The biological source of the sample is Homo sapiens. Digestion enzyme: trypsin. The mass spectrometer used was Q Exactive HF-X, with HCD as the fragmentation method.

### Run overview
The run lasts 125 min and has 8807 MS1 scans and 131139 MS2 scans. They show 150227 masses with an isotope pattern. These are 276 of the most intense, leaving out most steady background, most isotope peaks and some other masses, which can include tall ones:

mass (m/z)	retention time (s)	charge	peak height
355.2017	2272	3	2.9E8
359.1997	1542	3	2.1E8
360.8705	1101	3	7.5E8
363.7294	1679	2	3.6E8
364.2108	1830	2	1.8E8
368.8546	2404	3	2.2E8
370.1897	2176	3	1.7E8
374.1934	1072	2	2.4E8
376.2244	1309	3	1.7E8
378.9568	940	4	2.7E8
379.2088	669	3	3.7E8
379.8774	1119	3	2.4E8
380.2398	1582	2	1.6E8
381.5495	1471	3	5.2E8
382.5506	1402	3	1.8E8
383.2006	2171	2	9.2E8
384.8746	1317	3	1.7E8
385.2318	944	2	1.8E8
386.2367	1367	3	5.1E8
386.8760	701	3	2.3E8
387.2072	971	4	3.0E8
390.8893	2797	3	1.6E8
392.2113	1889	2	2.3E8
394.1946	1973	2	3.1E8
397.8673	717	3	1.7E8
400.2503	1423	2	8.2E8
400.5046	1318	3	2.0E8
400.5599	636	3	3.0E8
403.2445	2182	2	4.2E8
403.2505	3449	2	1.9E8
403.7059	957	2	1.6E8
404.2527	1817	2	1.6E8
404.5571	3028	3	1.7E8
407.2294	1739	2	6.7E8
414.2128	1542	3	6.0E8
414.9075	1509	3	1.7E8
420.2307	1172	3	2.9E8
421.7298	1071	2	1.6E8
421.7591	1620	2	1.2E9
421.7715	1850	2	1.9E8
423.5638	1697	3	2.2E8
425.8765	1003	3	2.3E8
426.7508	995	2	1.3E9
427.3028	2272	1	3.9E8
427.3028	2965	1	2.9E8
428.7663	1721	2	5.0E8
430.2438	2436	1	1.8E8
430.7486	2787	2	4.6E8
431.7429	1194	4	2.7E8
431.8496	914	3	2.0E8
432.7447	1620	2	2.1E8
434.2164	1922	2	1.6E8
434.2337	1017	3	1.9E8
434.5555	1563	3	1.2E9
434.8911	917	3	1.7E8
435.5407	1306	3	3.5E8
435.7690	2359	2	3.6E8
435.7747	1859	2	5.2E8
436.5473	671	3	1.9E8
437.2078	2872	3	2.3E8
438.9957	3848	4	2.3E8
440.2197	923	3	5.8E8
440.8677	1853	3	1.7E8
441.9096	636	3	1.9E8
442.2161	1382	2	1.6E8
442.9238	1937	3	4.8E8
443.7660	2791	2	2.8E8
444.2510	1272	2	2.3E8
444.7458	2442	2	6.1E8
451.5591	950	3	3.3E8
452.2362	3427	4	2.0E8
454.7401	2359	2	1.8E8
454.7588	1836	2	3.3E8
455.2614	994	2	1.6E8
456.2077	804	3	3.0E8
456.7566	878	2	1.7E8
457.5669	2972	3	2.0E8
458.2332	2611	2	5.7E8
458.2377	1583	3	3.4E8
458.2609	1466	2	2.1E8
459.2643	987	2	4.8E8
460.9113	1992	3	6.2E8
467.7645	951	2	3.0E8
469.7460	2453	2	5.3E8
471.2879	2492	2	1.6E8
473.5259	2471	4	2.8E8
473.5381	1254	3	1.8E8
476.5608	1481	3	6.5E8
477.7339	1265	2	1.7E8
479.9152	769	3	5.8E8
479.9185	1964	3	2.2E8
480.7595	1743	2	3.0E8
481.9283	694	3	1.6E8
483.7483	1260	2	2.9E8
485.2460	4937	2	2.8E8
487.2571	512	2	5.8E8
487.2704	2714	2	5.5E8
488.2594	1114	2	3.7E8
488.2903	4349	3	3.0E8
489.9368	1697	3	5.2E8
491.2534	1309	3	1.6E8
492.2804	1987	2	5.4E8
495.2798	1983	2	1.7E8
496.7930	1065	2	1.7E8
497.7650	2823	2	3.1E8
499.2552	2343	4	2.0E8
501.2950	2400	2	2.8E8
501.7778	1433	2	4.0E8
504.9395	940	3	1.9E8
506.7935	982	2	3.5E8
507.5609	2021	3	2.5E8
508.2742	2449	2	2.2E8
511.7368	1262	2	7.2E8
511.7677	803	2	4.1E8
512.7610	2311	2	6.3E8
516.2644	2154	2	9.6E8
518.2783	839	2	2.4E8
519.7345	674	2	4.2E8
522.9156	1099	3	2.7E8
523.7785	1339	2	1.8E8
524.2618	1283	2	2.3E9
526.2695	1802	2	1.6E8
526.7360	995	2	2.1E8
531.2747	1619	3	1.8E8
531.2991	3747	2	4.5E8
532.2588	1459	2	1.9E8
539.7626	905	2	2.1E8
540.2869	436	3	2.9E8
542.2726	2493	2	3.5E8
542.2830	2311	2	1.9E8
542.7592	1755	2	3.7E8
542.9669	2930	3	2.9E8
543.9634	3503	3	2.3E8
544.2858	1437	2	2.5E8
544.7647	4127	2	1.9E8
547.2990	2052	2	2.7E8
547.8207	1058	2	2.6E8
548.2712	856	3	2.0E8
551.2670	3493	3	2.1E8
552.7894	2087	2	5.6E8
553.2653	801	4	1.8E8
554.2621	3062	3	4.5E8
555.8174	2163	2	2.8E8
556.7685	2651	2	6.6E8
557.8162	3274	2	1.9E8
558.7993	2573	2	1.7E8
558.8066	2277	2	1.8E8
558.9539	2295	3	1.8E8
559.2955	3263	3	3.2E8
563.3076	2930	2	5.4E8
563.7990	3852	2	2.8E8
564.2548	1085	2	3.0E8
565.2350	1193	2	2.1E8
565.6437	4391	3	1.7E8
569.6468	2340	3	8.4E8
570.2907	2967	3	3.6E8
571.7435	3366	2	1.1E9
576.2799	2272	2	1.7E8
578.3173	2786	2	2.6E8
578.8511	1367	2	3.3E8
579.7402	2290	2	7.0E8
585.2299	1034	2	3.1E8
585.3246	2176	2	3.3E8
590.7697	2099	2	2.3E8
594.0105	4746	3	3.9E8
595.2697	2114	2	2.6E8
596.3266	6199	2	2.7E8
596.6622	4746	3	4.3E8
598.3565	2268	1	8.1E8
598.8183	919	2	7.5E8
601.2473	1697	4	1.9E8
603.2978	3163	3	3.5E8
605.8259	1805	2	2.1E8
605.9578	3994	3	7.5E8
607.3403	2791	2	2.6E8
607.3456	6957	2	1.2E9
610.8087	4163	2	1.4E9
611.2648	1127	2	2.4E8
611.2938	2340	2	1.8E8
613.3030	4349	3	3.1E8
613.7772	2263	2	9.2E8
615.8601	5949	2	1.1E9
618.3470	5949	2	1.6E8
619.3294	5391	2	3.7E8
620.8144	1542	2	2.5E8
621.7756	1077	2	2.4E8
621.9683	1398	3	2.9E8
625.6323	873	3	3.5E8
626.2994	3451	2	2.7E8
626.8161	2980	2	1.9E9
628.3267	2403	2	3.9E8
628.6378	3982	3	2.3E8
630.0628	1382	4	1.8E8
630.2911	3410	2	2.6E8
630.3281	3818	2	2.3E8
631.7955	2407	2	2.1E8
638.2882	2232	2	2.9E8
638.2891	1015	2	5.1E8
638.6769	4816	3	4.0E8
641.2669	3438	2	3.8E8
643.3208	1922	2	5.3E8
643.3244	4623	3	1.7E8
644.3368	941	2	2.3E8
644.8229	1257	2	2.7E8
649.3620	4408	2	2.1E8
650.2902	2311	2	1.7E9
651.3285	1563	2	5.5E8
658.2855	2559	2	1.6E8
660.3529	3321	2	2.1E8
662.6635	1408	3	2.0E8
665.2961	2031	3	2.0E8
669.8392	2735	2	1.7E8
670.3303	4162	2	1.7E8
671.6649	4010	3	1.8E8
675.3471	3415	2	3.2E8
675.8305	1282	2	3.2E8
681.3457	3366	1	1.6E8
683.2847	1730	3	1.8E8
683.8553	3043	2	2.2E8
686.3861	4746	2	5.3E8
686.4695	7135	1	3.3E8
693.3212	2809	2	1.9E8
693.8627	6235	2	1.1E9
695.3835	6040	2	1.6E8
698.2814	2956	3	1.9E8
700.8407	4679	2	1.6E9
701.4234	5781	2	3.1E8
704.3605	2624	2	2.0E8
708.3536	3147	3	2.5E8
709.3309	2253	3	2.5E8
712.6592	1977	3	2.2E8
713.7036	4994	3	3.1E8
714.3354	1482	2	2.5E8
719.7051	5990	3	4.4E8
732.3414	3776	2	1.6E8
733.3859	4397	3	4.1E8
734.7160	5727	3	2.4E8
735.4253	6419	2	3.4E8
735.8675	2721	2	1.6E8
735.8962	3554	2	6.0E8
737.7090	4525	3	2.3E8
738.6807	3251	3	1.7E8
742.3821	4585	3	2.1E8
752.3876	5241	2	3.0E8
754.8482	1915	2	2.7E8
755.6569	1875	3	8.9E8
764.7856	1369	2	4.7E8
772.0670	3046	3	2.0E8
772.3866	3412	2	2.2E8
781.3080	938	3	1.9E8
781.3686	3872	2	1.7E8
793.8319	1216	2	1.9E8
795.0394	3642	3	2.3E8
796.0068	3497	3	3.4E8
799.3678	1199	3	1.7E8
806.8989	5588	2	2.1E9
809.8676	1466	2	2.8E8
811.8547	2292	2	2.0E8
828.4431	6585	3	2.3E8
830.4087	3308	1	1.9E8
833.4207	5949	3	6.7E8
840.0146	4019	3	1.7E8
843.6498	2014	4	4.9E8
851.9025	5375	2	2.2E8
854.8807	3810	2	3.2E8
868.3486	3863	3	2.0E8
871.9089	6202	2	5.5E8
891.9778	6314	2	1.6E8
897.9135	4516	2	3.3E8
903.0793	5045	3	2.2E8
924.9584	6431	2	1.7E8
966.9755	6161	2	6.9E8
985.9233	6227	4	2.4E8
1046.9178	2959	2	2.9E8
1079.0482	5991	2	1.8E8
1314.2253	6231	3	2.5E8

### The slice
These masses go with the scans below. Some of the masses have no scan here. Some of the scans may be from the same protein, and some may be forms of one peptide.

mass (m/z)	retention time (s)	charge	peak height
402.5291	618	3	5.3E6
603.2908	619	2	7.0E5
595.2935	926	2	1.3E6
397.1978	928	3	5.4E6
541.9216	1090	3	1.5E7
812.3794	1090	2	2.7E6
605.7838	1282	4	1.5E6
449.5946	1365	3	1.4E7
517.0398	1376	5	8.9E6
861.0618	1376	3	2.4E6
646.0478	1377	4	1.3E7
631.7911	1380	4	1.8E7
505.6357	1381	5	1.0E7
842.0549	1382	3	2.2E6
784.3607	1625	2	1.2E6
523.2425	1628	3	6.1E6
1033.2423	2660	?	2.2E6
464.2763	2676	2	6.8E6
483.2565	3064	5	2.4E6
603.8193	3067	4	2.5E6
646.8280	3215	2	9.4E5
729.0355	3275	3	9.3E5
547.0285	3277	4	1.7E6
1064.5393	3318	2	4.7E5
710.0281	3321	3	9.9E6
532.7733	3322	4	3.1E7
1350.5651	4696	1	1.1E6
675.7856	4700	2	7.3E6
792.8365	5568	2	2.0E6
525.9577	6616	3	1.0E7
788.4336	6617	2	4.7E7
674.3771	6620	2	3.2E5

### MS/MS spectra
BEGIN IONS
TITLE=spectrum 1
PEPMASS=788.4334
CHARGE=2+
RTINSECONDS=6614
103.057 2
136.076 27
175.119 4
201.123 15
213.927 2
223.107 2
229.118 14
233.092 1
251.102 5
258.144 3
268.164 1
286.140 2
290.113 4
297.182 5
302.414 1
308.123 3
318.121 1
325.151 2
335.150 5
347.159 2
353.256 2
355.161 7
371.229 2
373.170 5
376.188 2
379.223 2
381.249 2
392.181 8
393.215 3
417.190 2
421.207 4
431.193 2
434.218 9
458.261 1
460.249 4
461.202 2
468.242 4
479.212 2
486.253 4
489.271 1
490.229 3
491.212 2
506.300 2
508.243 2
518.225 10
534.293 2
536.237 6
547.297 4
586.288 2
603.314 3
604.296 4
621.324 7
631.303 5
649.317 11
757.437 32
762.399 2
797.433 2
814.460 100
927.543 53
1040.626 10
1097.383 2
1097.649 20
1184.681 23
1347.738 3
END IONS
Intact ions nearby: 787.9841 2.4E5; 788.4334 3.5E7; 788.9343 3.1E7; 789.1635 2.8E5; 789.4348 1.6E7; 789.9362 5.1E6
Potential peptides:
1) DLYSGLIGPLIVC(+57.02)R - 99%
Protein: Ceruloplasmin (CP, P00450)
Assigned peaks: 814.46 = y7 | 927.54 = y8 | 757.44 = y6 | 136.08 = Y immonium | 1184.68 = y11 | 1097.65 = y10 | 201.12 = a2 | 229.12 = b2 | 649.32 = b6 | 518.23 = b5-H2O | 1040.63 = y9 | 434.22 = y3 | 392.18 = b3 | 621.32 = a6 | 536.24 = b5 | 631.30 = b6-H2O | 251.10 = internal-YS | 335.15 = y2 | 547.30 = y4 | 421.21 = internal-LYSG | 290.11 = internal-YSG-H2O | 175.12 = y1 | 1347.74 = y12 | 258.14 = internal-SGL | 308.12 = internal-YSG | 371.23 = internal-SGLI | 797.43 = y7-NH3 | 762.40 = b7 | 479.21 = b4 | 381.25 = internal-LIGP | 508.24 = a5 | 223.11 = internal-YS-CO | 461.20 = b4-H2O | 417.19 = y3-NH3 | 318.12 = y2-NH3 | 233.09 = internal-YS-H2O | 268.16 = internal-IGP

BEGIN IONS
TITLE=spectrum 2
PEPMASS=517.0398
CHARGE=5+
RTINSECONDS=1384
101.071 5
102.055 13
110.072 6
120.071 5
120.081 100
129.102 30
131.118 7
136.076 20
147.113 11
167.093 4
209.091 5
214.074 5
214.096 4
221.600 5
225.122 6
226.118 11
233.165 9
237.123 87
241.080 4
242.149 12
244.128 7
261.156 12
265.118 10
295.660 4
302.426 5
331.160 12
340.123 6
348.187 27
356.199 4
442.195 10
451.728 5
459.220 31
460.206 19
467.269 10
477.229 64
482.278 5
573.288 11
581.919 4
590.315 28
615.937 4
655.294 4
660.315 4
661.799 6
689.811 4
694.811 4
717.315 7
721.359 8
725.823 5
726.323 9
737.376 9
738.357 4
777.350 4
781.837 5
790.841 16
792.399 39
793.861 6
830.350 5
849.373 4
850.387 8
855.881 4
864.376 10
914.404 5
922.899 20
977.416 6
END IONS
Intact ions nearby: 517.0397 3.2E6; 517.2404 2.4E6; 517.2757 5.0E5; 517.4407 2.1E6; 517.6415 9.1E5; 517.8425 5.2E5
Potential peptides:
1) TYSDHPEK(+57.02)VNKDDEEFIESNK - 10%
2) TYSDHPEKVNK(+57.02)DDEEFIESNK - 10%
3) TYSDH(+57.02)PEKVNKDDEEFIESNK - 10%
The doubt is over which residue is modified.
Protein: Ceruloplasmin (CP, P00450), if the peptide is right
Assigned peaks (best match): 120.08 = F immonium | 237.12 = a2 | 477.23 = y4 | 459.22 = y4-H2O | 129.10 = y1-H2O | 590.32 = y5 | 348.19 = y3 | 136.08 = Y immonium | 922.90 = b15^2+ | 460.21 = y4-NH3 | 102.06 = E immonium | 261.16 = y2 | 331.16 = y3-NH3 | 573.29 = y5-NH3 | 147.11 = y1 | 265.12 = b2 | 737.38 = y6 | 244.13 = y2-NH3 | 110.07 = H immonium | 793.86 = b13^2+ | 340.12 = internal-SDH | 725.82 = y12-NH3^2+ | 295.66 = y5^2+ | 849.37 = b14-H2O^2+

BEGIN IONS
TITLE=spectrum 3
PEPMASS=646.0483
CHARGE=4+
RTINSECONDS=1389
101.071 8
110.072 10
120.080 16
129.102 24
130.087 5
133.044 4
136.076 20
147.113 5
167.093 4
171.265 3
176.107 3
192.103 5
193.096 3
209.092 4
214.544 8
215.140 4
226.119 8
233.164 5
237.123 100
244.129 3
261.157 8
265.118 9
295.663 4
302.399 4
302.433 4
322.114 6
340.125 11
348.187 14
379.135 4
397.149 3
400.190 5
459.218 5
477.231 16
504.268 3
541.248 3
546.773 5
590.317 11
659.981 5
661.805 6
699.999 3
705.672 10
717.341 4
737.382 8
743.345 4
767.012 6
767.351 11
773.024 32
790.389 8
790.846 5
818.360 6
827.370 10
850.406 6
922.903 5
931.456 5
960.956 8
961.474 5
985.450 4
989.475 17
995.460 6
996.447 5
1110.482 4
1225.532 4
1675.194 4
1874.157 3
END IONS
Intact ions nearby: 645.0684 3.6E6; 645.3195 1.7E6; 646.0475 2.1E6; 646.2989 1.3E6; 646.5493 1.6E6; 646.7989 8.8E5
Potential peptides:
1) TYSDHPEK(+57.02)VNKDDEEFIESNK - 35%
2) TYSDHPEKVNK(+57.02)DDEEFIESNK - 30%
The doubt is over which residue is modified.
Protein: Ceruloplasmin (CP, P00450), if the peptide is right
Assigned peaks (best match): 237.12 = a2 | 773.02 = y19^3+ | 129.10 = y1-H2O | 136.08 = Y immonium | 989.48 = y16^2+ | 477.23 = y4 | 120.08 = F immonium | 348.19 = y3 | 590.32 = y5 | 340.13 = internal-SDH | 705.67 = y17^3+ | 110.07 = H immonium | 827.37 = y20^3+ | 265.12 = b2 | 261.16 = y2 | 737.38 = y6 | 322.11 = internal-SDH-H2O | 995.46 = y8 | 459.22 = y4-H2O | 922.90 = b15^2+ | 996.45 = b16^2+ | 147.11 = y1 | 659.98 = y16^3+ | 130.09 = y1-NH3 | 295.66 = y5^2+ | 1225.53 = y10 | 1110.48 = y9 | 244.13 = y2-NH3

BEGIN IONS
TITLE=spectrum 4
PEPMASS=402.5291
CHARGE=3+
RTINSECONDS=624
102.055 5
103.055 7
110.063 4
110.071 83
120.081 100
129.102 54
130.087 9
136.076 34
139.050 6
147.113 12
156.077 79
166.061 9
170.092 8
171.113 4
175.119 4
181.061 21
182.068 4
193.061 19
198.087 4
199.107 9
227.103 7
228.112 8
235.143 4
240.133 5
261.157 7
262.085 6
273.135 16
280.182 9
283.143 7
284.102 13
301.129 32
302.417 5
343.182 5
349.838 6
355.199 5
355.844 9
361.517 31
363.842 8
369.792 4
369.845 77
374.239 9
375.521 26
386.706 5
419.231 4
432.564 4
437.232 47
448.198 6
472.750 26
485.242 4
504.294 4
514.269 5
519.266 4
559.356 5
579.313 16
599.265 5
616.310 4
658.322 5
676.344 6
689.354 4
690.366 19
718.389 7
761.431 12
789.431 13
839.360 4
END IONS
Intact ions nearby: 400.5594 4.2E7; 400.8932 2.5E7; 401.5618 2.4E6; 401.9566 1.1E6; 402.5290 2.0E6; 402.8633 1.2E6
Potential peptides:
1) NM(+15.99)ATRPYSIH - 99%
Protein: Ceruloplasmin (CP, P00450)
Assigned peaks: 110.07 = H immonium | 156.08 = y1 | 437.23 = y7^2+ | 136.08 = Y immonium | 472.75 = y8^2+ | 262.09 = b2 | 386.71 = y6^2+ | 616.31 = y5 | 198.09 = b2-CH4SO

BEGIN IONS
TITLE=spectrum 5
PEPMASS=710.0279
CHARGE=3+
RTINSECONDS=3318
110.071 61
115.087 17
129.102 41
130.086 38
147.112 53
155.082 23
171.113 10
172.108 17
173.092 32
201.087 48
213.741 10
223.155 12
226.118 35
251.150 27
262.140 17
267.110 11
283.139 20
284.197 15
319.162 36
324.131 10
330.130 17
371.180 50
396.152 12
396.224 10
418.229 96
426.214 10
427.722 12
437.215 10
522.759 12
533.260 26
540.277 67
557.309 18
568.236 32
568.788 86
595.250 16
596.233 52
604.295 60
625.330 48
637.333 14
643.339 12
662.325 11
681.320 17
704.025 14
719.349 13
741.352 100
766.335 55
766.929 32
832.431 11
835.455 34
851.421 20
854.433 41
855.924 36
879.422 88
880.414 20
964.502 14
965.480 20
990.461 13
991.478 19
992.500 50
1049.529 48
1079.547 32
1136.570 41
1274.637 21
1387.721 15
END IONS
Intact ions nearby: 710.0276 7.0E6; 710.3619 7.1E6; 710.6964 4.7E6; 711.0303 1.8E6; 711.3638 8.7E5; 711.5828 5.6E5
Potential peptides:
1) AEEEHLGILGPQLHADVGDK - 99%
Protein: Ceruloplasmin (CP, P00450)
Assigned peaks: 741.35 = y7 | 418.23 = y4 | 879.42 = b8 | 568.79 = y11^2+ | 540.28 = y10^2+ | 110.07 = H immonium | 604.30 = y6 | 766.34 = b7 | 147.11 = y1 | 596.23 = b5 | 371.18 = y7^2+ | 992.50 = b9 | 1049.53 = b10 | 201.09 = b2 | 625.33 = y12^2+ | 129.10 = y1-H2O | 854.43 = y8 | 1136.57 = y11 | 130.09 = y1-NH3 | 319.16 = y3 | 855.92 = b16^2+ | 226.12 = internal-PQ | 835.46 = y16^2+ | 1079.55 = y10 | 766.93 = y15^2+ | 173.09 = a2 | 568.24 = a5 | 251.15 = internal-HL | 533.26 = y5 | 155.08 = internal-GP | 1274.64 = b12 | 851.42 = a8 | 283.14 = internal-GPQ | 991.48 = b19^2+ | 262.14 = y2 | 330.13 = b3 | 284.20 = internal-LGI | 1387.72 = b13 | 964.50 = y18^2+ | 704.03 = prec-H2O^3+ | 396.15 = internal-EEH | 223.16 = internal-HL-CO | 427.72 = y8^2+ | 662.33 = internal-PQLHAD | 267.11 = internal-EH | 437.22 = internal-EHLG | 171.11 = internal-LG | 396.22 = internal-LGPQ | 324.13 = internal-HAD

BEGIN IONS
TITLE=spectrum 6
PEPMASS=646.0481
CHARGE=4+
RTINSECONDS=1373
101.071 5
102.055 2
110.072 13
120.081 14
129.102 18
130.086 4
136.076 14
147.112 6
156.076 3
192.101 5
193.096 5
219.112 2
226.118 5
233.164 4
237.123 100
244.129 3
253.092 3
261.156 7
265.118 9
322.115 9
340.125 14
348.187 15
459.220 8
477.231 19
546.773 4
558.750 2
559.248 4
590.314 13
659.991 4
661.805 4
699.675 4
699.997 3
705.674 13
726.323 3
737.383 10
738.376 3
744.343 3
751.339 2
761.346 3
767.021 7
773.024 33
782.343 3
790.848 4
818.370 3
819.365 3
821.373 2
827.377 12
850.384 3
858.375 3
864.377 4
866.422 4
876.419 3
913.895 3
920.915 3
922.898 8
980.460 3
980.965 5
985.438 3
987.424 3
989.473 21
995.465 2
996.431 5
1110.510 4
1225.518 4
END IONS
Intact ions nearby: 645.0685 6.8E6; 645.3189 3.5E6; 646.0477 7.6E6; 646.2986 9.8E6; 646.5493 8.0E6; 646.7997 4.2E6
Potential peptides:
1) TYSDHPEK(+57.02)VNKDDEEFIESNK - 35%
2) TYSDHPEKVNK(+57.02)DDEEFIESNK - 35%
The doubt is over which residue is modified.
Protein: Ceruloplasmin (CP, P00450), if the peptide is right
Assigned peaks (best match): 237.12 = a2 | 773.02 = y19^3+ | 989.47 = y16^2+ | 477.23 = y4 | 129.10 = y1-H2O | 348.19 = y3 | 120.08 = F immonium | 340.13 = internal-SDH | 136.08 = Y immonium | 110.07 = H immonium | 705.67 = y17^3+ | 590.31 = y5 | 827.38 = y20^3+ | 737.38 = y6 | 265.12 = b2 | 322.12 = internal-SDH-H2O | 459.22 = y4-H2O | 922.90 = b15^2+ | 261.16 = y2 | 147.11 = y1 | 980.97 = y16-NH3^2+ | 996.43 = b16^2+ | 1225.52 = y10 | 866.42 = y7 | 659.99 = y16^3+ | 130.09 = y1-NH3 | 253.09 = internal-DH | 244.13 = y2-NH3 | 858.38 = b14^2+ | 876.42 = y14^2+ | 913.90 = b15-H2O^2+ | 987.42 = b16-H2O^2+ | 980.46 = y16-H2O^2+ | 995.47 = y8 | 102.06 = E immonium

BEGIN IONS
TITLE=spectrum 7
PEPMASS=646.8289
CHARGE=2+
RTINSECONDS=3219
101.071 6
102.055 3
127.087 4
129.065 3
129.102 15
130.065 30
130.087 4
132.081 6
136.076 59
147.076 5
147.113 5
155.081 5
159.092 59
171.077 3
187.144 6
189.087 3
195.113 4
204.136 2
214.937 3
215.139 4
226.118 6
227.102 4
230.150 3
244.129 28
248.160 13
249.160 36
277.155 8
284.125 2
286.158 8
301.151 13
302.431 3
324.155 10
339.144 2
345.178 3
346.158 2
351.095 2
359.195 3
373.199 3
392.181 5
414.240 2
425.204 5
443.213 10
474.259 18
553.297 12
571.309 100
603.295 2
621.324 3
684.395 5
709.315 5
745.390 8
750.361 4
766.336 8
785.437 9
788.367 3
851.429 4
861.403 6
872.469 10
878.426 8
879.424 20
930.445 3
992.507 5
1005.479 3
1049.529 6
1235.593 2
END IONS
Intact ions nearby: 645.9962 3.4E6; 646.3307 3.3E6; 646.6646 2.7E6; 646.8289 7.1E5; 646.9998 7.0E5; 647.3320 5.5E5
Against scan 5, the neutral mass is about 835.42 Da lighter. Recurring here: scan 5's b7, b8, b9 and b10. Shifted by that mass: that scan's y10 to 244.13 (y2 here), y11 to 301.15 (y3 here).
Potential peptides:
1) AEEEHLGILGPQ - 99%
Protein: Ceruloplasmin (CP, P00450)
Assigned peaks: 244.13 = y2 | 879.42 = b8 | 301.15 = y3 | 766.34 = b7 | 226.12 = y2-H2O | 861.40 = b8-H2O | 1049.53 = b10 | 101.07 = Q immonium | 709.32 = b6 | 992.51 = b9 | 147.08 = y1 | 851.43 = a8 | 227.10 = y2-NH3 | 129.07 = y1-H2O | 102.06 = E immonium | 346.16 = b6-H2O^2+ | 284.13 = y3-NH3

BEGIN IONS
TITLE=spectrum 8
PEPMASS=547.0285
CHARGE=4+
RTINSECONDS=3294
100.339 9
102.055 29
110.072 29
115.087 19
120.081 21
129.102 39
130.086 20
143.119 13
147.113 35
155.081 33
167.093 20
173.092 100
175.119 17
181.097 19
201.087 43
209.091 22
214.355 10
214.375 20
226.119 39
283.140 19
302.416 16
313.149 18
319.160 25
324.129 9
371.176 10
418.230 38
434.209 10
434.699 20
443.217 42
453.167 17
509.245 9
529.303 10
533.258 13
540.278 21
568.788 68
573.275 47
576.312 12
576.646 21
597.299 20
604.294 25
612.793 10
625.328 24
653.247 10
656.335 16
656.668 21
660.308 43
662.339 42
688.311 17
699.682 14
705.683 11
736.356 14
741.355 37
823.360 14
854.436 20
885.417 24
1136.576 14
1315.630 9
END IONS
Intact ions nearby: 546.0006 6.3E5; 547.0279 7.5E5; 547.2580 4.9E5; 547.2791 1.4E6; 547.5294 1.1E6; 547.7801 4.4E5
Against scan 5, this peptide measures about 57.02 Da heavier. The peaks in common include that scan's y6, y7, y7^2+, y8, y10^2+, y11, y11^2+ and y12^2+. Shifted by that mass: scan 5's b5 to 653.25, b7 to 823.36.
Potential peptides:
1) AEEEH(+57.02)LGILGPQLHADVGDK - 55%
2) AEE(+57.02)EHLGILGPQLHADVGDK - 10%
3) AEEE(+57.02)HLGILGPQLHADVGDK - 10%
The doubt is over which residue is modified.
Protein: Ceruloplasmin (CP, P00450), if the peptide is right
Assigned peaks (best match): 173.09 = a2 | 568.79 = y11^2+ | 201.09 = b2 | 662.34 = y18^3+ | 226.12 = internal-PQ | 129.10 = y1-H2O | 418.23 = y4 | 741.36 = y7 | 147.11 = y1 | 155.08 = internal-GP | 110.07 = H immonium | 102.06 = E immonium | 319.16 = y3 | 604.29 = y6 | 625.33 = y12^2+ | 540.28 = y10^2+ | 576.65 = y16^3+ 13C | 854.44 = y8 | 130.09 = y1-NH3 | 283.14 = internal-GPQ | 823.36 = b7 | 1136.58 = y11 | 533.26 = y5 | 576.31 = y16^3+ | 371.18 = y7^2+ | 653.25 = b5 | 324.13 = internal-EH(+57.02)

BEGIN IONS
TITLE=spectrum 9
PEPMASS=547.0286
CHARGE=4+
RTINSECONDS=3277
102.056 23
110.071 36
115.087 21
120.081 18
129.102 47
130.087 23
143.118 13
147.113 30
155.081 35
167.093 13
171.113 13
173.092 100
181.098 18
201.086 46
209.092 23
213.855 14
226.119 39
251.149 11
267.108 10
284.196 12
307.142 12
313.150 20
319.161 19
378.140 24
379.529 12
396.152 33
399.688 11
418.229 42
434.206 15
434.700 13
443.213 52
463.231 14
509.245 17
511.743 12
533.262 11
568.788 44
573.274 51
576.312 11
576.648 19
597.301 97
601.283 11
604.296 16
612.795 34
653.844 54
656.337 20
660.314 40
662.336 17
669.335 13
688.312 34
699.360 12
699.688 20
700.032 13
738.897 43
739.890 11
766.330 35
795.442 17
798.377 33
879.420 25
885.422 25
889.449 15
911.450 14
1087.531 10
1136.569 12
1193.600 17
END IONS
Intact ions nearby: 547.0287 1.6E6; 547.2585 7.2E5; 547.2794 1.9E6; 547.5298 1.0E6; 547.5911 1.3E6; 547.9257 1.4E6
Against scan 5, the neutral mass is about 57.02 Da heavier. Shared peaks include that scan's b2, b7, b8, y1, y3, y4, y5 and y6. Moved by the same mass, divided by the ion's charge: scan 5's y7 to 798.38, y7^2+ to 399.69, y8 to 911.45, y10 to 1136.57, y10^2+ to 568.79.
Potential peptides:
1) AEEEHLGILGPQLH(+57.02)ADVGDK - 90%
Protein: Ceruloplasmin (CP, P00450)
Assigned peaks: 173.09 = a2 | 597.30 = y11^2+ | 653.84 = y12^2+ | 129.10 = y1-H2O | 201.09 = b2 | 568.79 = y10^2+ | 738.90 = y14^2+ | 418.23 = y4 | 226.12 = internal-PQ | 110.07 = H immonium | 155.08 = internal-GP | 766.33 = b7 | 396.15 = internal-EEH | 798.38 = y7 | 147.11 = y1 | 879.42 = b8 | 378.14 = internal-EEH-H2O | 130.09 = y1-NH3 | 102.06 = E immonium | 319.16 = y3 | 576.65 = y16^3+ 13C | 662.34 = y18^3+ | 1193.60 = y11 | 795.44 = y15^2+ | 604.30 = y6 | 911.45 = y8 | 143.12 = internal-LG-CO | 171.11 = internal-LG | 379.53 = y10^3+ | 1136.57 = y10 | 511.74 = y9-NH3^2+ | 284.20 = internal-LGI | 251.15 = internal-HL | 399.69 = y7^2+ | 576.31 = y16^3+ | 533.26 = y5 | 267.11 = internal-EH

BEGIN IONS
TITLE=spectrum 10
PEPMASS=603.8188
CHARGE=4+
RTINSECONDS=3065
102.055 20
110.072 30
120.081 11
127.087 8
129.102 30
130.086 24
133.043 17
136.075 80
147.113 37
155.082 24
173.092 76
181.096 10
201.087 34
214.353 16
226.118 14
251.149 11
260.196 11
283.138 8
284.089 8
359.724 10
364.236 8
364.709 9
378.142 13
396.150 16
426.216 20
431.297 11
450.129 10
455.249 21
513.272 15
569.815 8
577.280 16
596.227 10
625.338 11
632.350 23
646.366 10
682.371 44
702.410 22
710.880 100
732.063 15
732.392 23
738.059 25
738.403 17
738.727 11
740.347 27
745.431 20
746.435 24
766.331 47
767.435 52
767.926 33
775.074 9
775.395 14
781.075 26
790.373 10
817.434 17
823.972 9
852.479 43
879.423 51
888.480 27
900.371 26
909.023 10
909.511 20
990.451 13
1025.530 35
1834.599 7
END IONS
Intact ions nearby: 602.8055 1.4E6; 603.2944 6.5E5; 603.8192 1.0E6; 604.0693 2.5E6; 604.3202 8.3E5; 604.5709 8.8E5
Compared with scan 9, this peptide measures about 227.16 Da heavier. The peaks in common include that scan's b2, b7, b8 and y1. Shifted by that mass, divided by the ion's charge: scan 9's y7 to 1025.53 (y9 here), y7^2+ to 513.27 (y9^2+ here), y10^2+ to 682.37 (y12^2+ here), y10^3+ to 455.25 (y12^3+ here), y11^2+ to 710.88 (y13^2+ here).
Potential peptides:
1) AEEEHLGILGPQLHADVGDK(+57.02)VK - 70%
Protein: Ceruloplasmin (CP, P00450), if the peptide is right
Assigned peaks: 710.88 = y13^2+ | 173.09 = a2 | 767.44 = y14^2+ | 879.42 = b8 | 766.33 = b7 | 682.37 = y12^2+ | 852.48 = y16^2+ | 147.11 = y1 | 1025.53 = y9 | 201.09 = b2 | 129.10 = y1-H2O | 110.07 = H immonium | 888.48 = y8 | 781.08 = y21^3+ | 738.06 = y20^3+ | 130.09 = y1-NH3 | 155.08 = internal-GP | 702.41 = y6 | 455.25 = y12^3+ | 102.06 = E immonium | 817.43 = y7 | 396.15 = internal-EEH | 513.27 = y9^2+ | 226.12 = internal-PQ | 378.14 = internal-EEH-H2O | 625.34 = y11-NH3^2+ | 251.15 = internal-HL | 431.30 = y3 | 596.23 = b5 | 909.02 = y17^2+ | 823.97 = y15^2+ | 127.09 = internal-GP-CO | 569.82 = y10^2+ | 283.14 = internal-GPQ

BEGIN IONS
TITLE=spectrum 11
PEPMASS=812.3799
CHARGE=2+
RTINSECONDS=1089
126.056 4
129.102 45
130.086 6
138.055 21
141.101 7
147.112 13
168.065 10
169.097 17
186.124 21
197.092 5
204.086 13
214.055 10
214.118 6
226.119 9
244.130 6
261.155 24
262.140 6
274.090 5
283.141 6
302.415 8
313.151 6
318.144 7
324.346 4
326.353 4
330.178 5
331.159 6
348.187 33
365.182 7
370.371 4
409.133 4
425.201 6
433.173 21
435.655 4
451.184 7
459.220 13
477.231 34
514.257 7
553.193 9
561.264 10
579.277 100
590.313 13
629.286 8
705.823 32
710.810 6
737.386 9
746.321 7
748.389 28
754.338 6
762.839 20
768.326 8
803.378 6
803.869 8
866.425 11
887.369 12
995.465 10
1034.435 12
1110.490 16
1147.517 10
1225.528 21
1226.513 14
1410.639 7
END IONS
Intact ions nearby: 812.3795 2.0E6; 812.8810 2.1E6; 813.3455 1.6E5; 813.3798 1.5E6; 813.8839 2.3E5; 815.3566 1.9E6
Potential peptides:
1) VNK(+57.02)DDEEFIESNK - 90%
Protein: Ceruloplasmin (CP, P00450)
Assigned peaks: 129.10 = y1-H2O | 477.23 = y4 | 348.19 = y3 | 705.82 = y11^2+ | 261.16 = y2 | 186.12 = a2 | 1225.53 = y10 | 762.84 = y12^2+ | 1110.49 = y9 | 147.11 = y1 | 459.22 = y4-H2O | 590.31 = y5 | 1034.44 = b8 | 887.37 = b7 | 866.43 = y7 | 995.47 = y8 | 1147.52 = b9 | 737.39 = y6 | 803.87 = prec-NH3^2+ | 629.29 = b5 | 1410.64 = y11 | 514.26 = b4 | 331.16 = y3-NH3 | 803.38 = prec-H2O^2+ | 425.20 = y7-NH3^2+ | 754.34 = y12-NH3^2+ | 214.12 = b2 | 244.13 = y2-NH3 | 130.09 = y1-NH3 | 330.18 = y3-H2O | 197.09 = b2-NH3

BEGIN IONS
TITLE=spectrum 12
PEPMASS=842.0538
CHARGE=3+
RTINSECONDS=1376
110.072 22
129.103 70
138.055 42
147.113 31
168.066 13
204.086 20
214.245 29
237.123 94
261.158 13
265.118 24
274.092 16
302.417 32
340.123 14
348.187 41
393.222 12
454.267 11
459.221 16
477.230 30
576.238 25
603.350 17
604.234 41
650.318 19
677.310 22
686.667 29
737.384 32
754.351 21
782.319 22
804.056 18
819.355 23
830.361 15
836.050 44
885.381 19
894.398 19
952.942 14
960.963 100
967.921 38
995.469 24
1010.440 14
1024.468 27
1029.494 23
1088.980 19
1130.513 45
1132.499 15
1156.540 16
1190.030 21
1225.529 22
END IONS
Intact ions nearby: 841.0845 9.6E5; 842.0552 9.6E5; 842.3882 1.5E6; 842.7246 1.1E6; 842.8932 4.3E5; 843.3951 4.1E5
Compared with scan 11, this peptide measures about 900.39 Da heavier. Recurring here: that scan's y1, y2, y3, y4, y6, y8 and y10.
Potential peptides:
1) TYSDHPEKVNKDDEEFIESNK - 99%
Protein: Ceruloplasmin (CP, P00450)
Assigned peaks: 960.96 = y16^2+ | 237.12 = a2 | 129.10 = y1-H2O | 1130.51 = y19^2+ | 836.05 = prec-H2O^3+ | 604.23 = b5 | 348.19 = y3 | 967.92 = b16^2+ | 737.38 = y6 | 147.11 = y1 | 477.23 = y4 | 1024.47 = b17^2+ | 576.24 = a5 | 265.12 = b2 | 995.47 = y8 | 1029.49 = y17^2+ | 677.31 = y11^2+ | 110.07 = H immonium | 1225.53 = y10 | 894.40 = b15^2+ | 885.38 = b15-H2O^2+ | 650.32 = b11^2+ | 1088.98 = b18^2+ | 459.22 = y4-H2O | 1132.50 = b19^2+ | 340.12 = internal-SDH | 261.16 = y2 | 454.27 = internal-PEKV

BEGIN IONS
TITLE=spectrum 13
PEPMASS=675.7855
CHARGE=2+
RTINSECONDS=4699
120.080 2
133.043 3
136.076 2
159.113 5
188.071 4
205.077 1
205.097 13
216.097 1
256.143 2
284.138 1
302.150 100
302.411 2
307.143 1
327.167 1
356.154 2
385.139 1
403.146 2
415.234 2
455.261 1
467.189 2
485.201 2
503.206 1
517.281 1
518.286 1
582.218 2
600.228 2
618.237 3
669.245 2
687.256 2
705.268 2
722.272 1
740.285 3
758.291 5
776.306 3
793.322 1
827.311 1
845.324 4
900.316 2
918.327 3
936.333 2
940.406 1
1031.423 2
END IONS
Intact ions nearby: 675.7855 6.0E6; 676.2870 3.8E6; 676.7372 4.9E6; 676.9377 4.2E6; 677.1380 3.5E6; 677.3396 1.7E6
Potential peptides:
1) SGAGTEDSAC(+57.02)IPW - 99%
Protein: Ceruloplasmin (CP, P00450)
Assigned peaks: 302.15 = y2 | 205.10 = y1 | 758.29 = b9-H2O | 918.33 = b10-H2O | 133.04 = C(cam) immonium | 618.24 = b7 | 776.31 = b9 | 687.26 = b8-H2O | 485.20 = b6-H2O | 415.23 = y3 | 936.33 = b10 | 356.15 = b5-H2O | 600.23 = b7-H2O | 403.15 = internal-GTED | 705.27 = b8 | 503.21 = b6 | 216.10 = b3 | 284.14 = y2-H2O

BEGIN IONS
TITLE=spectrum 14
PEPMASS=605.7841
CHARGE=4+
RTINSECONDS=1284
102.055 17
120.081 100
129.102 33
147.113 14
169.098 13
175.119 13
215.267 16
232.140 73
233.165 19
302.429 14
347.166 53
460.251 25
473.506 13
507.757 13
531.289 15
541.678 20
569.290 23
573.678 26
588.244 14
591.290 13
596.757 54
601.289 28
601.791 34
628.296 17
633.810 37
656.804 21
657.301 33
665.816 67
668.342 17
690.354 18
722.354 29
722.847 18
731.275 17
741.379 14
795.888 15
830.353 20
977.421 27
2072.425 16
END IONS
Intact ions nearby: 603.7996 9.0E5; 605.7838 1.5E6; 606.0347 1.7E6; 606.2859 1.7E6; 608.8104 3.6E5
Potential peptides:
1) VNKDDEEFIESNK(+58.01)M(+15.99)HAINGR - 35%
Protein: Ceruloplasmin (CP, P00450), if the peptide is right
Assigned peaks: 120.08 = F immonium | 232.14 = y2 | 665.82 = y11^2+ | 633.81 = y11-CH4SO^2+ | 601.79 = y10^2+ 13C | 657.30 = y11-NH3^2+ | 722.35 = y12^2+ | 601.29 = y10^2+ | 977.42 = b8 | 569.29 = y10-CH4SO^2+ | 656.80 = y11-H2O^2+ | 830.35 = b7 | 690.35 = y12-CH4SO^2+ | 102.06 = E immonium | 795.89 = y13^2+ | 175.12 = y1

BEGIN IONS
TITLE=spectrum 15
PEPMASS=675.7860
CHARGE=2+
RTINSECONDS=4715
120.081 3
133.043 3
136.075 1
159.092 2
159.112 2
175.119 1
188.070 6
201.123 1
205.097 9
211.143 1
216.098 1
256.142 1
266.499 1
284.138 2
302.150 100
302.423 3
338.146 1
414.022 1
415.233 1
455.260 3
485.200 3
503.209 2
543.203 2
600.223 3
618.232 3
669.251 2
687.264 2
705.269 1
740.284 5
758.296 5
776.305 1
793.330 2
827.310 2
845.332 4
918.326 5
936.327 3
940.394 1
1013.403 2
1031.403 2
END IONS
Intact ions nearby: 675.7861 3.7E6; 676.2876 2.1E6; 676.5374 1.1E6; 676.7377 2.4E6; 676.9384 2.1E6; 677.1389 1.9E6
The same precursor as scan 13 and at about the same time. Shared peaks include scan 13's b6, b7, b8, b9, b10, y1, y2 and y3.
Potential peptides:
1) SGAGTEDSAC(+57.02)IPW - 99%
Protein: Ceruloplasmin (CP, P00450)
Assigned peaks: 302.15 = y2 | 205.10 = y1 | 758.30 = b9-H2O | 918.33 = b10-H2O | 485.20 = b6-H2O | 936.33 = b10 | 133.04 = C(cam) immonium | 600.22 = b7-H2O | 618.23 = b7 | 159.09 = W immonium | 503.21 = b6 | 284.14 = y2-H2O | 1031.40 = b11-H2O | 415.23 = y3 | 216.10 = b3 | 705.27 = b8 | 776.31 = b9 | 211.14 = internal-IP

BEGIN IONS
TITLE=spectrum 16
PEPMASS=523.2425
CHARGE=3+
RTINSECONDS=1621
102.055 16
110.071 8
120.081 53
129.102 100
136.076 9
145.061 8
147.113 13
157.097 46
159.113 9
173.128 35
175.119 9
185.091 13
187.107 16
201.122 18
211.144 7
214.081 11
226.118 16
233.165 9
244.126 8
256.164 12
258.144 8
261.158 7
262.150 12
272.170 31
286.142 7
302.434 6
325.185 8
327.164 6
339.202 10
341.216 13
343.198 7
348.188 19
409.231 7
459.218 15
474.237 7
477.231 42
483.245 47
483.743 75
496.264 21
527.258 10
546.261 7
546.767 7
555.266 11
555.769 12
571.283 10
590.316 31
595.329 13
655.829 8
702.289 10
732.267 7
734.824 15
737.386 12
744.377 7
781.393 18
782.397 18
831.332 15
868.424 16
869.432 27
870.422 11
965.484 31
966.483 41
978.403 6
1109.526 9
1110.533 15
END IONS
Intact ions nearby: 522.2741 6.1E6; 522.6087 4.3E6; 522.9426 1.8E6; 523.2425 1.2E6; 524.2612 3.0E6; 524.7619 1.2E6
Compared with scan 11, this peptide measures about 56.04 Da lighter. Recurring here: that scan's y1, y2, y3, y4, y5 and y6. Moved by the same mass, divided by the ion's charge: that scan's b7 to 831.33, b8 to 978.40, y12^2+ to 734.82.
Potential peptides:
1) VN(+0.98)KDDEEFIESNK - 98%
Protein: Ceruloplasmin (CP, P00450)
Assigned peaks: 129.10 = y1-H2O | 120.08 = F immonium | 477.23 = y4 | 590.32 = y5 | 348.19 = y3 | 187.11 = a2 | 102.06 = E immonium | 734.82 = y12^2+ | 831.33 = b7 | 459.22 = y4-H2O | 147.11 = y1 | 737.39 = y6 | 702.29 = b6 | 244.13 = y2-NH3 | 325.19 = b3-H2O | 261.16 = y2 | 343.20 = b3 | 978.40 = b8

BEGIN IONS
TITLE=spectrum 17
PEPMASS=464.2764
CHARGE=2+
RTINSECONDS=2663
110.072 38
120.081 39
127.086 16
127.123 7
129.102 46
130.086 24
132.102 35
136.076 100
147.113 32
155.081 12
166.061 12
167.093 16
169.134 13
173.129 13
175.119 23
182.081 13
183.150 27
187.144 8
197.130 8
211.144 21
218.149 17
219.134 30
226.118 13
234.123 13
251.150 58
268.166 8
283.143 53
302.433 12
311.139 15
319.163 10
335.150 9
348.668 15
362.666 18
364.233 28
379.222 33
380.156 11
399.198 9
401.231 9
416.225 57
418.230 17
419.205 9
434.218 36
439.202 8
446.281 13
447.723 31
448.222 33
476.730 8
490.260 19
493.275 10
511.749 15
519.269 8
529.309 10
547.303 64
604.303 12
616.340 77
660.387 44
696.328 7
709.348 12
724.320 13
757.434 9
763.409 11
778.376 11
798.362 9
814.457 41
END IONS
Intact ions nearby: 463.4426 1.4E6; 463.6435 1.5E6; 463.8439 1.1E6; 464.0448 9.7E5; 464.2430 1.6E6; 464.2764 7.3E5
Compared with scan 1, the neutral mass is about 648.31 Da lighter. The peaks in common include scan 1's y1, y2, y3, y4, y6 and y7.
Potential peptides:
1) IGPLIVC(+57.02)R - 99%
Protein: Ceruloplasmin (CP, P00450)
Assigned peaks: 547.30 = y4 | 660.39 = y5 | 814.46 = y7 | 434.22 = y3 | 379.22 = y6^2+ | 175.12 = y1 | 335.15 = y2 | 757.43 = y6 | 268.17 = b3

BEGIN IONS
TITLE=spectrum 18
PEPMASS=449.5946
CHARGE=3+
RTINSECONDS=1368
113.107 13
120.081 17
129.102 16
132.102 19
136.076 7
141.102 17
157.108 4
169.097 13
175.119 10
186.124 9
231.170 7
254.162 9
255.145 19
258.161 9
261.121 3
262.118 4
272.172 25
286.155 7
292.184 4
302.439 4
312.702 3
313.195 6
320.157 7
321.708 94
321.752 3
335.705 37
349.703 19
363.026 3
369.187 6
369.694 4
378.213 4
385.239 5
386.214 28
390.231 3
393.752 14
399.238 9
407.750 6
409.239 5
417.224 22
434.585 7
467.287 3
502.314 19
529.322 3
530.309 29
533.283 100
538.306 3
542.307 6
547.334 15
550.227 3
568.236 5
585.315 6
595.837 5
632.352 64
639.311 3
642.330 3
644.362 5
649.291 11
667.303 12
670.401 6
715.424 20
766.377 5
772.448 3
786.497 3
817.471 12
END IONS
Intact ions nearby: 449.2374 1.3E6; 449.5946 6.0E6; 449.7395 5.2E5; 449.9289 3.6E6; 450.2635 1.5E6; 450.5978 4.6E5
Potential peptides:
1) RPYLK(+57.02)VFNPR - 90%
Protein: Ceruloplasmin (CP, P00450)
Assigned peaks: 533.28 = y4 | 632.35 = y5 | 530.31 = b4 | 386.21 = y3 | 272.17 = y2 | 417.22 = b3 | 715.42 = b5 | 255.15 = y2-NH3 | 502.31 = a4 | 349.70 = b5-NH3^2+ | 120.08 = F immonium | 817.47 = y6 | 175.12 = y1 | 254.16 = b2 | 399.24 = b6-NH3^2+ | 136.08 = Y immonium | 369.19 = y3-NH3 | 407.75 = b6^2+ | 409.24 = y6^2+ | 595.84 = y9^2+ | 157.11 = y1-H2O | 262.12 = internal-FN | 261.12 = internal-PY | 538.31 = b8^2+

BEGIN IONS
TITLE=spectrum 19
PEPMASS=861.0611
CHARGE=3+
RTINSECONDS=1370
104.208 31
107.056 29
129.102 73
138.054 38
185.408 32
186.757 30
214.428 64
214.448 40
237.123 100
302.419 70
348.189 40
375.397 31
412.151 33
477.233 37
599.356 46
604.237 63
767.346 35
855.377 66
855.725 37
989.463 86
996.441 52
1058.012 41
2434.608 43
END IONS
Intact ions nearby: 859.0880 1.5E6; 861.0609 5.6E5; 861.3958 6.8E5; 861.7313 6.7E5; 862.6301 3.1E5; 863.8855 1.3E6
Potential peptides:
1) TYSDHPEKVNK(+57.02)DDEEFIESNK - 15%
2) TYSDHPEK(+57.02)VNKDDEEFIESNK - 15%
The doubt is over which residue is modified.
Protein: Ceruloplasmin (CP, P00450), if the peptide is right
Assigned peaks (best match): 237.12 = a2 | 129.10 = y1-H2O | 855.38 = prec-NH3^3+ | 604.24 = b5 | 996.44 = b16^2+ | 1058.01 = y17^2+ | 348.19 = y3 | 477.23 = y4

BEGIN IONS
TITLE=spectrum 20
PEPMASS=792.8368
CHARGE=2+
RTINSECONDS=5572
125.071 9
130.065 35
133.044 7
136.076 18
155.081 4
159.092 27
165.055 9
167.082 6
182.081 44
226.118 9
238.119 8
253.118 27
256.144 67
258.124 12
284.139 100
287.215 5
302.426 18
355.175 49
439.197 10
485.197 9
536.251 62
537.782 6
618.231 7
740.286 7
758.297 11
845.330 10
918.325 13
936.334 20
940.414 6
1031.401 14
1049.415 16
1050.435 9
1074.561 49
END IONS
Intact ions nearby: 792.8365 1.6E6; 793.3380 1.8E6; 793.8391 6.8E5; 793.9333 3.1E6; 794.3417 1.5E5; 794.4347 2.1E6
Against scan 15, this peptide measures about 234.10 Da heavier. Recurring here: scan 15's b7 and b10. Moved by the same mass: that scan's y1 to 439.20 (y3 here), y2 to 536.25 (y4 here).
Potential peptides:
1) SGAGTEDSAC(+57.02)IPWAY - 90%
Protein: Ceruloplasmin (CP, P00450)
Assigned peaks: 536.25 = y4 | 355.18 = internal-PWA | 182.08 = y1 | 159.09 = W immonium | 253.12 = y2 | 936.33 = b10 | 136.08 = Y immonium | 1049.42 = b11 | 1031.40 = b11-H2O | 918.33 = b10-H2O | 758.30 = b9-H2O | 439.20 = y3 | 485.20 = b6-H2O | 618.23 = b7 | 133.04 = C(cam) immonium

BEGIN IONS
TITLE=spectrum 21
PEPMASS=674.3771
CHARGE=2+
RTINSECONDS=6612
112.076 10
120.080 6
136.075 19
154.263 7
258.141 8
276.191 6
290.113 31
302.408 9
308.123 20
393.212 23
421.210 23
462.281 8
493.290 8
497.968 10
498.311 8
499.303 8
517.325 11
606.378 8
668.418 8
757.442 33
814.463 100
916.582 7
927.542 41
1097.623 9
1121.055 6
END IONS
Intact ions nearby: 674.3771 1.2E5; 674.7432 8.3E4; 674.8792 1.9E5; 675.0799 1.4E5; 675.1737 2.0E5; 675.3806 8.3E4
Against scan 1, this peptide measures about 228.11 Da lighter. The peaks in common include scan 1's y6, y7 and y8. Moved by the same mass: that scan's b5 to 308.12 (b3 here), b6 to 421.21 (b4 here).
Potential peptides:
1) YSGLIGPLIVC(+57.02)R - 90%
Protein: Ceruloplasmin (CP, P00450)
Assigned peaks: 814.46 = y7 | 927.54 = y8 | 757.44 = y6 | 290.11 = b3-H2O | 421.21 = b4 | 393.21 = a4 | 308.12 = b3 | 136.08 = Y immonium

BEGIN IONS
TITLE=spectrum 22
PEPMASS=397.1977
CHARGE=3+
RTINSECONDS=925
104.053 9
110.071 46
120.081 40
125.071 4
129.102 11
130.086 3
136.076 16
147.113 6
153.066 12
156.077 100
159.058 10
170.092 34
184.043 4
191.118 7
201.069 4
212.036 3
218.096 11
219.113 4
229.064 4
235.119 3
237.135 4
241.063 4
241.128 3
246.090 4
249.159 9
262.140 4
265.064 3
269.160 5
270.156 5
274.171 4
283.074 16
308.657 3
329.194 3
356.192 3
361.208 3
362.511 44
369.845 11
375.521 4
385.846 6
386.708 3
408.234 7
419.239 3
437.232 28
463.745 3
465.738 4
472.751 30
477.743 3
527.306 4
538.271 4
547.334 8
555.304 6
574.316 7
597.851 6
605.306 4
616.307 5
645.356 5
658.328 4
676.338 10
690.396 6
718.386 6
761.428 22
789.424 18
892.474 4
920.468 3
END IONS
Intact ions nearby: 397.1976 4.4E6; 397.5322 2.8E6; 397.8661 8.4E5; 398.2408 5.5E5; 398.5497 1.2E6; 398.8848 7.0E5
Compared with scan 4, this peptide measures about 15.99 Da lighter. Recurring here: that scan's y1, y5, y6^2+, y7^2+ and y8^2+. Shifted by that mass: scan 4's b2 to 246.09.
Potential peptides:
1) NMATRPYSIH - 99%
Protein: Ceruloplasmin (CP, P00450)
Assigned peaks: 156.08 = y1 | 110.07 = H immonium | 472.75 = y8^2+ | 437.23 = y7^2+ | 136.08 = Y immonium | 218.10 = a2 | 104.05 = M immonium | 616.31 = y5 | 269.16 = y2 | 246.09 = b2 | 229.06 = b2-NH3 | 538.27 = y9^2+ | 463.75 = y8-H2O^2+ | 329.19 = internal-ATR | 386.71 = y6^2+ | 308.66 = y5^2+ | 356.19 = y3

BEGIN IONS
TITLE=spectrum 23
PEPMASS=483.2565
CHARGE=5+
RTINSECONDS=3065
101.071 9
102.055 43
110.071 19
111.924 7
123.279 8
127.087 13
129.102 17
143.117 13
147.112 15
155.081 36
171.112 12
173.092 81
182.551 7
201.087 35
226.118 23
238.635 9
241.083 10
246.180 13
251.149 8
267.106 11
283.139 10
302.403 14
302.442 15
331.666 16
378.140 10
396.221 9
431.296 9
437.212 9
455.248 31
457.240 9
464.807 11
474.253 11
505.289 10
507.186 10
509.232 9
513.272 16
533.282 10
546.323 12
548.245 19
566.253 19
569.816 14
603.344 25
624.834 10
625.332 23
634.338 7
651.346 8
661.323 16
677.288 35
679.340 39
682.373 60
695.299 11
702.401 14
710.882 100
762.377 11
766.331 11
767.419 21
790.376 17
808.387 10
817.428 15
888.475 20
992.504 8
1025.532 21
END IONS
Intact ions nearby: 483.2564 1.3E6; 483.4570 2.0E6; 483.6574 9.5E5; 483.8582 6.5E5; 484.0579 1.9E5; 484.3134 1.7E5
Against scan 9, this peptide measures about 227.16 Da heavier. The peaks in common include that scan's b2, b7 and y1. Shifted by that mass, divided by the ion's charge: that scan's y3 to 546.32 (y4 here), y7 to 1025.53 (y9 here), y7^2+ to 513.27 (y9^2+ here), y10^2+ to 682.37 (y12^2+ here), y10^3+ to 455.25 (y12^3+ here).
Potential peptides:
1) AEEEHLGILGPQLHADVGDK(+57.02)VK - 90%
Protein: Ceruloplasmin (CP, P00450)
Assigned peaks: 710.88 = y13^2+ | 173.09 = a2 | 682.37 = y12^2+ | 102.06 = E immonium | 155.08 = internal-GP | 201.09 = b2 | 455.25 = y12^3+ | 603.34 = y5 | 226.12 = internal-PQ | 625.33 = y11-NH3^2+ | 1025.53 = y9 | 767.42 = y14^2+ | 888.48 = y8 | 110.07 = H immonium | 129.10 = y1-H2O | 661.32 = b19^3+ | 513.27 = y9^2+ | 147.11 = y1 | 817.43 = y7 | 702.40 = y6 | 569.82 = y10^2+ | 246.18 = y2 | 143.12 = internal-LG-CO | 127.09 = internal-GP-CO | 171.11 = internal-LG | 546.32 = y4 | 766.33 = b7 | 267.11 = internal-EH | 474.25 = y13^3+ | 283.14 = internal-GPQ | 624.83 = y11-H2O^2+ | 457.24 = internal-VGDK(+57.02) | 396.22 = internal-LGPQ | 437.21 = internal-EHLG | 101.07 = Q immonium | 509.23 = internal-EEHL | 431.30 = y3 | 992.50 = b9 | 251.15 = internal-HL

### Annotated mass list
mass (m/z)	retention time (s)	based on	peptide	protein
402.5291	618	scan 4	NM(+15.99)ATRPYSIH	CP
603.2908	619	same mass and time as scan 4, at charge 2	NM(+15.99)ATRPYSIH	CP
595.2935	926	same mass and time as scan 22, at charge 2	NMATRPYSIH	CP
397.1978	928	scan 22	NMATRPYSIH	CP
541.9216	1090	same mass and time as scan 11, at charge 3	VNK(+57.02)DDEEFIESNK	CP
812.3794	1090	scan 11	VNK(+57.02)DDEEFIESNK	CP
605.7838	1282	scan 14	VNKDDEEFIESNK(+58.01)M(+15.99)HAINGR (only a guess)	CP, if the peptide is right
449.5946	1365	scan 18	RPYLK(+57.02)VFNPR	CP
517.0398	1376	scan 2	TYSDHPEK(+57.02)VNKDDEEFIESNK (only a guess)	CP, if the peptide is right
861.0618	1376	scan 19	TYSDHPEKVNK(+57.02)DDEEFIESNK (only a guess)	CP, if the peptide is right
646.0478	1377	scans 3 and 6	TYSDHPEK(+57.02)VNKDDEEFIESNK (only a guess)	CP, if the peptide is right
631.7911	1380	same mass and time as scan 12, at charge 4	TYSDHPEKVNKDDEEFIESNK	CP
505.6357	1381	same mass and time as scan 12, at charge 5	TYSDHPEKVNKDDEEFIESNK	CP
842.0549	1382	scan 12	TYSDHPEKVNKDDEEFIESNK	CP
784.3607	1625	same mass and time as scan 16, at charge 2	VN(+0.98)KDDEEFIESNK	CP
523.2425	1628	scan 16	VN(+0.98)KDDEEFIESNK	CP
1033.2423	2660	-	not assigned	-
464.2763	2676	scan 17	IGPLIVC(+57.02)R	CP
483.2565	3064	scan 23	AEEEHLGILGPQLHADVGDK(+57.02)VK	CP
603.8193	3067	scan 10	AEEEHLGILGPQLHADVGDK(+57.02)VK (uncertain)	CP, if the peptide is right
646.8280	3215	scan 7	AEEEHLGILGPQ	CP
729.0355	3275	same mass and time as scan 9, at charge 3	AEEEHLGILGPQLH(+57.02)ADVGDK	CP
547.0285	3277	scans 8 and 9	AEEEHLGILGPQLH(+57.02)ADVGDK	CP
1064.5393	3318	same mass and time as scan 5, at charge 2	AEEEHLGILGPQLHADVGDK	CP
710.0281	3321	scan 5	AEEEHLGILGPQLHADVGDK	CP
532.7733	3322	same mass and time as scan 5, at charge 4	AEEEHLGILGPQLHADVGDK	CP
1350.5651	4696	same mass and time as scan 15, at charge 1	SGAGTEDSAC(+57.02)IPW	CP
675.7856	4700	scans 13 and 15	SGAGTEDSAC(+57.02)IPW	CP
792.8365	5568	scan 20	SGAGTEDSAC(+57.02)IPWAY	CP
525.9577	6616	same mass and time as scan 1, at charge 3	DLYSGLIGPLIVC(+57.02)R	CP
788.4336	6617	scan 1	DLYSGLIGPLIVC(+57.02)R	CP
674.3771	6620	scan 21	YSGLIGPLIVC(+57.02)R	CP

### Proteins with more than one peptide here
- Scans 1, 4, 5, 7, 9, 11, 12, 13, 15, 16, 17, 18, 20, 21, 22 and 23: 12 peptides of Ceruloplasmin (CP, P00450). These scans cover residues 800-821, 826-835, 865-879, 888-911 and 937-957 of its 1065 residues. Scans 2, 3, 6, 8, 10, 14 and 19 may belong here too.